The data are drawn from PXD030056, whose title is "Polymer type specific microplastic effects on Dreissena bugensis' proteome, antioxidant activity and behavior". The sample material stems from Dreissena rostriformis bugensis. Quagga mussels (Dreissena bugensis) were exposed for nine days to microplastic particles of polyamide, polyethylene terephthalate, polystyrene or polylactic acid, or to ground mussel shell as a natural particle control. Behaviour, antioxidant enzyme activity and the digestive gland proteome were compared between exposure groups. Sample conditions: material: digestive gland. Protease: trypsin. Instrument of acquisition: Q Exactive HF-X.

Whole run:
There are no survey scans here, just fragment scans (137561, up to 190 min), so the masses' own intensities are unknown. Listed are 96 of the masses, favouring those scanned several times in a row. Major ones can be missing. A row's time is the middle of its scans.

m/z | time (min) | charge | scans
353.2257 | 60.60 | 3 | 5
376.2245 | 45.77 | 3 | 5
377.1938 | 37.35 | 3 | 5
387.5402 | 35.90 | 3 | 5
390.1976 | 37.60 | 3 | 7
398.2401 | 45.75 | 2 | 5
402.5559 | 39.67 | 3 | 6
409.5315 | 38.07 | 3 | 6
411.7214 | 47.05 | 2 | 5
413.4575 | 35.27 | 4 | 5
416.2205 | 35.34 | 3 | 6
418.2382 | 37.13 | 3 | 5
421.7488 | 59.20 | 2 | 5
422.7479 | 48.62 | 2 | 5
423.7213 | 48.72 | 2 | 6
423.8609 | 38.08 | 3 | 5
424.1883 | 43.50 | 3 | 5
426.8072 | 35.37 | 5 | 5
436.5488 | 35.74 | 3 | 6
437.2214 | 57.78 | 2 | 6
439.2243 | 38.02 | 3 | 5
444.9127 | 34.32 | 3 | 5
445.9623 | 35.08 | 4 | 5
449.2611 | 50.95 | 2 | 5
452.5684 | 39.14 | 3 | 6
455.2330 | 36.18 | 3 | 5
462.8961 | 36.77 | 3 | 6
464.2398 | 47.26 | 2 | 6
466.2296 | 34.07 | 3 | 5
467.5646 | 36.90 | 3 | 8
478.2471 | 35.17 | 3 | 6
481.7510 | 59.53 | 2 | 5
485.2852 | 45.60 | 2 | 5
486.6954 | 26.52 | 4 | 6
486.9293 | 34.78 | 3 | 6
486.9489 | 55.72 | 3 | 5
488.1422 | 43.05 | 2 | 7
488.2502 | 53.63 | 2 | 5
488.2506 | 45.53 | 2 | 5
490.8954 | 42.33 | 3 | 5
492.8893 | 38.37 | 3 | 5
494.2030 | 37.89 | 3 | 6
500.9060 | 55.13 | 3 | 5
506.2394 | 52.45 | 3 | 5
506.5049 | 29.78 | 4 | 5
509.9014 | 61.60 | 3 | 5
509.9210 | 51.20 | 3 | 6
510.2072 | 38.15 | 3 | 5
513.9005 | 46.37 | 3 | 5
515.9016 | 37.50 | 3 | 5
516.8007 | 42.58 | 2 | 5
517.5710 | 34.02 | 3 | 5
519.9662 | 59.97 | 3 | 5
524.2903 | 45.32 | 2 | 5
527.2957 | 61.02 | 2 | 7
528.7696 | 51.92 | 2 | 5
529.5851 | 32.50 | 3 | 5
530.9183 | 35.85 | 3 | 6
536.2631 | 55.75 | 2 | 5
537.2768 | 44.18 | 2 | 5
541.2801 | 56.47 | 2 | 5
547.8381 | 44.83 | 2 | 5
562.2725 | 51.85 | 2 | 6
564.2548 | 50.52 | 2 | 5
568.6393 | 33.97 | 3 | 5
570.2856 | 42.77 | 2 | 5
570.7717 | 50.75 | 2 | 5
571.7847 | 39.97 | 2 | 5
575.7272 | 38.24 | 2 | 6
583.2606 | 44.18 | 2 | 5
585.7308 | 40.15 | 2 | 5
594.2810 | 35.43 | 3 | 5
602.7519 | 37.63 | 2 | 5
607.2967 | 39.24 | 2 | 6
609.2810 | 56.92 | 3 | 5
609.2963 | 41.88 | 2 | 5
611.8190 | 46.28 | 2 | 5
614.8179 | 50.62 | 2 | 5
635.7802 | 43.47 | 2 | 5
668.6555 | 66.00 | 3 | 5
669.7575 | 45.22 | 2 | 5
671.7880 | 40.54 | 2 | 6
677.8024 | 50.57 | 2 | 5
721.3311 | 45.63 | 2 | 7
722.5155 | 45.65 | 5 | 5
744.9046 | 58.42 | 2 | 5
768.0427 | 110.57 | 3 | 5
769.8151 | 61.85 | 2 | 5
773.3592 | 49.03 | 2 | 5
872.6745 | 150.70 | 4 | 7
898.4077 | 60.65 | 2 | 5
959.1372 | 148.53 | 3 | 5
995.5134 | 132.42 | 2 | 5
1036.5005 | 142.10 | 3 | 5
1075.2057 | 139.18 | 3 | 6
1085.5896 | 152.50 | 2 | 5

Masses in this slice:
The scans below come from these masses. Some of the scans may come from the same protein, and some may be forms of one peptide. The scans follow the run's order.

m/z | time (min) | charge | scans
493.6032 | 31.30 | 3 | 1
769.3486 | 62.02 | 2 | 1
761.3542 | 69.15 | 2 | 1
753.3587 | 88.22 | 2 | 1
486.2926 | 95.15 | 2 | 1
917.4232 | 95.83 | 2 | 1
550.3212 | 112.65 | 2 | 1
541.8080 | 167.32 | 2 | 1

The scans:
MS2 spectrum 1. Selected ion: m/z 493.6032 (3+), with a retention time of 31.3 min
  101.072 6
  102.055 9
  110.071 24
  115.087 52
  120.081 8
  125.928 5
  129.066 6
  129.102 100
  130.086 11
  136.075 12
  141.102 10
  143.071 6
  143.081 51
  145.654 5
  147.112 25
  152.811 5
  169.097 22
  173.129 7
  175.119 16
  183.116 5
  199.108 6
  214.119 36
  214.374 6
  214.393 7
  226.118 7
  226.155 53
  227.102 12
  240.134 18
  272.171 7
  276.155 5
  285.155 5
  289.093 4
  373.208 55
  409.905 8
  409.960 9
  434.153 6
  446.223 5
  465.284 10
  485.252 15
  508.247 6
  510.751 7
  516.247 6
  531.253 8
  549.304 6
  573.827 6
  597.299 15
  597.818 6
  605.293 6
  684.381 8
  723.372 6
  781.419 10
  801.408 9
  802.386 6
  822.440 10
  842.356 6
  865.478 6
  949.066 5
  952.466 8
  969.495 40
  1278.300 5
Shortlist:
1) AAAAPKPAASNGVPEK, probability 99%
Fragment assignments: 102.055 (immonium E); 115.087 (a2); 129.102 (y1-H2O); 130.086 (y1-NH3); 143.081 (b2); 147.112 (y1); 214.119 (b3); 240.134 (internal-AAP); 276.155 (y2); 285.155 (b4); 373.208 (y3); 465.284 (internal-PKPAA); 485.252 (y10++); 549.304 (y11++); 801.408 (y8); 952.466 (y10-NH3); 969.495 (y10)

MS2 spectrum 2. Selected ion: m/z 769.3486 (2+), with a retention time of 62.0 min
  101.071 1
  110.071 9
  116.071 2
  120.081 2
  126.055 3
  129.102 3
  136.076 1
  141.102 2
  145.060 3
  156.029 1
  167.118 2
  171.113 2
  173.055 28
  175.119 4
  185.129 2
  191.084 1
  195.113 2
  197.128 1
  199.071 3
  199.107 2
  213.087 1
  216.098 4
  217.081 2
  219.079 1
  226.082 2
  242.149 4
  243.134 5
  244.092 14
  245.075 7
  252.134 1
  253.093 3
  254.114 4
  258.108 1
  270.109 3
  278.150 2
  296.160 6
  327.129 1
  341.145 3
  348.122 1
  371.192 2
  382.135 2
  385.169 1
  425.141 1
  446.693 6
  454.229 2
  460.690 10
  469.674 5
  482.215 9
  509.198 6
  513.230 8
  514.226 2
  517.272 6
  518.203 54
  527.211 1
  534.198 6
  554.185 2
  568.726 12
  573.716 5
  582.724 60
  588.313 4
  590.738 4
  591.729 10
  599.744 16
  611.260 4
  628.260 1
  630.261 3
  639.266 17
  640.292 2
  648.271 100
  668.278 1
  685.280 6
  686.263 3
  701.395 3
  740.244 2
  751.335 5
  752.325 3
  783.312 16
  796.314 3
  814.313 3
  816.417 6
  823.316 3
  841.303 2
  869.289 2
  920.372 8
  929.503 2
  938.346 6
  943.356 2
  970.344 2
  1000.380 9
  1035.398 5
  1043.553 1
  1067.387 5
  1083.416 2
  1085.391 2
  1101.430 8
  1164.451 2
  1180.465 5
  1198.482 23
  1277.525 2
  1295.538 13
Shortlist:
1) M[Oxidation]AEM[Oxidation]NIDIAPSASR, probability 90%
Fragment assignments: 175.119 (y1); 191.084 (a2); 219.079 (b2); 348.122 (b3); 517.272 (y5); 588.313 (y6); 701.395 (y7); 816.417 (y8); 929.503 (y9); 1043.553 (y10)

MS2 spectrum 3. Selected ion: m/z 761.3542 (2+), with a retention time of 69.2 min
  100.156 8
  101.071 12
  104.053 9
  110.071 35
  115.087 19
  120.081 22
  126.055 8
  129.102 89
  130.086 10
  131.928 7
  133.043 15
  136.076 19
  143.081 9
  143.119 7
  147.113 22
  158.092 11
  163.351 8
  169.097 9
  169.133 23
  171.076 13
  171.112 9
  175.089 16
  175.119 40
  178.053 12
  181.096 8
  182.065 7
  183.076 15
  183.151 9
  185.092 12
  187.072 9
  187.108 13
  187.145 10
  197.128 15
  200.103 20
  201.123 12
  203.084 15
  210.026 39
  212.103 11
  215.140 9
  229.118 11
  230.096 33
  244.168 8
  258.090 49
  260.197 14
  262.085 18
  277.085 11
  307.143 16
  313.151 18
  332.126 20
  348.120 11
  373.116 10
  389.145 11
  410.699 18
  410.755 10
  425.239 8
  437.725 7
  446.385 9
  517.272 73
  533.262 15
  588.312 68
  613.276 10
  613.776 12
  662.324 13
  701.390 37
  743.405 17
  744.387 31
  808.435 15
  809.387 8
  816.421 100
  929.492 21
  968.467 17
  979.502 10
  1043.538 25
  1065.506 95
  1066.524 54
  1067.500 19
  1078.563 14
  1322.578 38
Against scan 2, this peptide measures about 15.99 Da lighter. Recurring here: scan 2's y1, y5, y6, y7, y8, y9 and y10. Moved by the same mass: scan 2's b2 to 203.084, b3 to 332.126.
Shortlist:
1) MAEM[Oxidation]NIDIAPSASR, probability 99%
Fragment assignments: 104.053 (immonium M); 158.092 (y1-NH3); 175.089 (a2); 175.119 (y1); 203.084 (b2); 332.126 (b3); 348.120 (internal-AEM[Oxidation]); 517.272 (y5); 588.312 (y6); 701.390 (y7); 816.421 (y8); 929.492 (y9); 1043.538 (y10)

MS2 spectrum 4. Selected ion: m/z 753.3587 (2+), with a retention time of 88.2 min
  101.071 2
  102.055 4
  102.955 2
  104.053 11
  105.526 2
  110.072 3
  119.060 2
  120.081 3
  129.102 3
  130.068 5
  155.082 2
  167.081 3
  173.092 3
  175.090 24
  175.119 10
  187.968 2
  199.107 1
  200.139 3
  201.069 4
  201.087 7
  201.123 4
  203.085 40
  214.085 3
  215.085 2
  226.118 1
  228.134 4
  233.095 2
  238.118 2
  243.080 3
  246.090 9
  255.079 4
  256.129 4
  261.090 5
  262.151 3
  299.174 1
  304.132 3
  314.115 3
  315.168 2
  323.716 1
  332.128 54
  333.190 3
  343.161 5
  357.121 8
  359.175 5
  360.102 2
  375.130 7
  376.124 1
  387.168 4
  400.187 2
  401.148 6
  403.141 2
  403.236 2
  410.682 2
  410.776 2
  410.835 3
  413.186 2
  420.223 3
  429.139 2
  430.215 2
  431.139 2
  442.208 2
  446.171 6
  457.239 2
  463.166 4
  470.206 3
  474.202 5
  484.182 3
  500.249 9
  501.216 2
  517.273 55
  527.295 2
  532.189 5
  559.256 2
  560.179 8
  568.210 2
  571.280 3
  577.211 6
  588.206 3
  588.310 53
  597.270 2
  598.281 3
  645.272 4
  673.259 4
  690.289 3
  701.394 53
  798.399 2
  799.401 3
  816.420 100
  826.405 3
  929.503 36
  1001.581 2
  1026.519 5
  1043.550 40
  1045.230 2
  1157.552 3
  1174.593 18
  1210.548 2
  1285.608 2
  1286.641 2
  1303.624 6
Compared with scan 3, this peptide measures about 15.99 Da lighter. Recurring here: scan 3's b3, y1, y5, y6, y7, y8, y9 and y10.
Shortlist:
1) MAEMNIDIAPSASR, probability 99%
Fragment assignments: 102.055 (immonium E); 104.053 (immonium M); 173.092 (internal-AE-CO); 175.090 (a2); 175.119 (y1); 200.139 (internal-NI-CO); 201.087 (internal-AE); 203.085 (b2); 228.134 (internal-NI); 233.095 (internal-EM-CO); 238.118 (internal-APS-H2O); 243.080 (internal-EM-H2O); 246.090 (internal-MN); 256.129 (internal-APS); 261.090 (internal-EM); 262.151 (y2); 304.132 (a3); 314.115 (b3-H2O); 332.128 (b3); 333.190 (y3); 343.161 (internal-NID); 359.175 (internal-MNI); 420.223 (y4); 446.171 (internal-AEMN); 463.166 (b4); 474.202 (internal-MNID); 500.249 (y5-NH3); 517.273 (y5); 560.179 (b5-NH3); 571.280 (y6-NH3); 577.211 (b5); 588.310 (y6); 690.289 (b6); 701.394 (y7); 799.401 (y8-NH3); 816.420 (y8); 929.503 (y9); 1026.519 (y10-NH3); 1043.550 (y10); 1157.552 (y11-NH3); 1174.593 (y11); 1303.624 (y12)

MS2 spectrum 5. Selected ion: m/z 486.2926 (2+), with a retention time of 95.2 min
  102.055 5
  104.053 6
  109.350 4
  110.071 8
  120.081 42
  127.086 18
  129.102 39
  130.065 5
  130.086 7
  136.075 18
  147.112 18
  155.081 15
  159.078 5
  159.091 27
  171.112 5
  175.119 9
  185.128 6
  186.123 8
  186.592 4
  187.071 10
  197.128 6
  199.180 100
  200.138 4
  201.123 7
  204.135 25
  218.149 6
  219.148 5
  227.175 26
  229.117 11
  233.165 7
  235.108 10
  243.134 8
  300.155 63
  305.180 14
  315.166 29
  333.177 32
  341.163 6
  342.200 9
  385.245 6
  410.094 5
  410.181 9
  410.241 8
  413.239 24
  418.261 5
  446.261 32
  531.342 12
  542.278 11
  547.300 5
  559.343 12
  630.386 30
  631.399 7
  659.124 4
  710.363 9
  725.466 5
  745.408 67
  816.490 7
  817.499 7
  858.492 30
Shortlist:
1) ILDALLEGK, probability 99%
Fragment assignments: 102.055 (immonium E); 129.102 (y1-H2O); 130.086 (y1-NH3); 147.112 (y1); 185.128 (internal-AL); 186.123 (y2-H2O); 187.071 (internal-DA); 199.180 (a2); 201.123 (internal-LD-CO); 204.135 (y2); 227.175 (b2); 229.117 (internal-LD); 243.134 (internal-LE); 300.155 (internal-LDA); 315.166 (y3-H2O); 333.177 (y3); 342.200 (b3); 385.245 (a4); 413.239 (b4); 446.261 (y4); 559.343 (y5); 630.386 (y6); 745.408 (y7); 858.492 (y8)

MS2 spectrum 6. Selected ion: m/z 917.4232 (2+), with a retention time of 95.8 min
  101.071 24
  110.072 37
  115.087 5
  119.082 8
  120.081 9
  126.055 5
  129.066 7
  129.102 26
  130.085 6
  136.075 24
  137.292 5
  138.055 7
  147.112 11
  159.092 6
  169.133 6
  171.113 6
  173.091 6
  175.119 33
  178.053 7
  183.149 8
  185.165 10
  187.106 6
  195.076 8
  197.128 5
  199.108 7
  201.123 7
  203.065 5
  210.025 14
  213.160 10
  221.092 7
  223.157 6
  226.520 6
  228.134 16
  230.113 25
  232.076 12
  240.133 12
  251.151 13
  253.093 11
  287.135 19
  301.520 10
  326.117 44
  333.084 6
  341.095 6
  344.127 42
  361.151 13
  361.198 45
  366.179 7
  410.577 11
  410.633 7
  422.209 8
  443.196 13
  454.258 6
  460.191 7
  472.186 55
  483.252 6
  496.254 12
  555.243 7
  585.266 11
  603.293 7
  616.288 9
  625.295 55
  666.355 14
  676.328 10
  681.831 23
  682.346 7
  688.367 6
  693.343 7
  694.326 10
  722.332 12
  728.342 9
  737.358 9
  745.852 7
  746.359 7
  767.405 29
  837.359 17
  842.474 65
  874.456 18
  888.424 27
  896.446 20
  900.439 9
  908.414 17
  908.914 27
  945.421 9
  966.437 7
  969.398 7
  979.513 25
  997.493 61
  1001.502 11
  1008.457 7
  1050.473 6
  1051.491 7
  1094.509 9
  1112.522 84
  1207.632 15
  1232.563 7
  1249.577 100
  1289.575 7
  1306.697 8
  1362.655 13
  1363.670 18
Shortlist:
1) C[Pyro-carbamidomethyl]TVQLHDTETGLSAYR, probability 70%
2) none of these, probability 30%
Fragment assignments: 101.071 (immonium Q); 110.072 (immonium H); 136.075 (immonium Y); 171.113 (internal-GL); 175.119 (y1); 201.123 (internal-TV); 223.157 (internal-LH-CO); 228.134 (internal-VQ); 251.151 (internal-LH); 253.093 (internal-HD); 326.117 (b3-H2O); 344.127 (b3); 366.179 (internal-LHD); 472.186 (b4); 496.254 (y4); 585.266 (b5); 616.288 (y11-H2O++); 625.295 (y11++); 666.355 (y6); 681.831 (y12++); 722.332 (b6); 737.358 (y13-NH3++); 745.852 (y13++); 746.359 (y13++ 13C); 767.405 (y7); 837.359 (b7); 896.446 (y8); 908.414 (precursor-H2O++); 908.914 (precursor-NH3++); 997.493 (y9); 1094.509 (y10-H2O); 1112.522 (y10); 1232.563 (y11-NH3); 1249.577 (y11); 1362.655 (y12); 1363.670 (y12 13C)

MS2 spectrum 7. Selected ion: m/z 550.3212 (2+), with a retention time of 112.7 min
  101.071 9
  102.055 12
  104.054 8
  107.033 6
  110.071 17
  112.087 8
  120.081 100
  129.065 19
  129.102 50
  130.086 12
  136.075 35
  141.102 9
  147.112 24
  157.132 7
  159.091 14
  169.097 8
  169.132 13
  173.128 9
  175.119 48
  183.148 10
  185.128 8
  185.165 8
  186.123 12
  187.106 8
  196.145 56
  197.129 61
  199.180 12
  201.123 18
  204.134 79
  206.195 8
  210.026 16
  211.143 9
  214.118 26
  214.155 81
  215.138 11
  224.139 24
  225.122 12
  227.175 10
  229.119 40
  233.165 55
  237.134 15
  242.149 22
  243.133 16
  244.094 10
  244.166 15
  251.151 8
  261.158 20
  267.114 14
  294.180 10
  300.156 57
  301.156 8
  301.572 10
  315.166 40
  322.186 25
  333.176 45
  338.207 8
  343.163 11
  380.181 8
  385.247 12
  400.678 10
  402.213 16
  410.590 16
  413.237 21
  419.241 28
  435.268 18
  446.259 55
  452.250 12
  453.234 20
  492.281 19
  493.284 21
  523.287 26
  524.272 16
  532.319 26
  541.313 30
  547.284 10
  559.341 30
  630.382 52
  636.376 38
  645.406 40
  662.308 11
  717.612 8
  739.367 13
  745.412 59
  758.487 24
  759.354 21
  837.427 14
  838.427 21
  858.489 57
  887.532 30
Against scan 5, the neutral mass is about 128.06 Da heavier. The peaks in common include that scan's y1, y2, y3, y4, y5, y6, y7 and y8.
Shortlist:
1) QILDALLEGK, probability 99%
Fragment assignments: 101.071 (a1); 102.055 (immonium E); 129.102 (y1-H2O); 130.086 (y1-NH3); 147.112 (y1); 186.123 (y2-H2O); 187.106 (y2-NH3); 204.134 (y2); 214.155 (a2); 224.139 (b2-H2O); 225.122 (b2-NH3); 242.149 (b2); 300.156 (internal-LDA); 315.166 (y3-H2O); 333.176 (y3); 338.207 (b3-NH3); 413.237 (internal-ILDA); 446.259 (y4); 452.250 (b4-H2O); 453.234 (b4-NH3); 523.287 (b5-H2O); 524.272 (b5-NH3); 541.313 (precursor-H2O++); 559.341 (y5); 630.382 (y6); 636.376 (b6-H2O); 745.412 (y7); 858.489 (y8)

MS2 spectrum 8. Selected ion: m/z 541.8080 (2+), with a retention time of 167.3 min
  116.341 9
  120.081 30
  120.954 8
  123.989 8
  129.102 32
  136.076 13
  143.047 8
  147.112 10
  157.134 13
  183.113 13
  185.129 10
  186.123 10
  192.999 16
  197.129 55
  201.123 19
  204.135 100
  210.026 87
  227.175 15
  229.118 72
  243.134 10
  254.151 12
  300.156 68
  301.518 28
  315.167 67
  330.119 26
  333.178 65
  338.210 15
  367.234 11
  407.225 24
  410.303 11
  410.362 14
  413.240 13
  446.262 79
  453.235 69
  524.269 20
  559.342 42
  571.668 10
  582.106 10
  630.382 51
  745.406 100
Relative to scan 7, this peptide measures about 17.03 Da lighter. Shared peaks include that scan's y1, y2, y3, y4, y5, y6 and y7.
Shortlist:
1) [Gln->pyro-Glu]-QILDALLEGK, probability 99%
Fragment assignments: 129.102 (y1-H2O); 147.112 (y1); 157.134 (internal-AL-CO); 185.129 (internal-AL); 186.123 (y2-H2O); 197.129 (a2); 201.123 (internal-LD-CO); 204.135 (y2); 227.175 (internal-IL); 229.118 (internal-LD); 243.134 (internal-LE); 300.156 (internal-LDA); 315.167 (y3-H2O); 333.178 (y3); 338.210 (b3); 413.240 (internal-ILDA); 446.262 (y4); 453.235 (b4); 524.269 (b5); 559.342 (y5); 630.382 (y6); 745.406 (y7)

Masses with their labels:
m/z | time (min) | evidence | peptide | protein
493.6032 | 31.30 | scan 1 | AAAAPKPAASNGVPEK | Microtubule-associated protein futsch (A0A9D4H9P8)
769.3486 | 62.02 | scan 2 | M[Oxidation]AEM[Oxidation]NIDIAPSASR | Microtubule-associated protein futsch (A0A9D4H9P8)
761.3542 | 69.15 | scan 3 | MAEM[Oxidation]NIDIAPSASR | Microtubule-associated protein futsch (A0A9D4H9P8)
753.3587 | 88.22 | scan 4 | MAEMNIDIAPSASR | Microtubule-associated protein futsch (A0A9D4H9P8)
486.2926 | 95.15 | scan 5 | ILDALLEGK | Microtubule-associated protein futsch (A0A9D4H9P8)
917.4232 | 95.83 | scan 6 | C[Pyro-carbamidomethyl]TVQLHDTETGLSAYR (uncertain) | Microtubule-associated protein futsch (A0A9D4H9P8), if the peptide is right
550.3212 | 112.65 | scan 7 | QILDALLEGK | Microtubule-associated protein futsch (A0A9D4H9P8)
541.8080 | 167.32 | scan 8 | [Gln->pyro-Glu]-QILDALLEGK | Microtubule-associated protein futsch (A0A9D4H9P8)

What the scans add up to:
- Scans 1, 2, 3, 4, 5, 7 and 8: 4 peptides of Microtubule-associated protein futsch (DPMN_103399, A0A9D4H9P8, Dreissena polymorpha). These scans cover residues 1421-1436, 1558-1567 and 1599-1612 of its 1631 residues. Scan 6 may belong here too.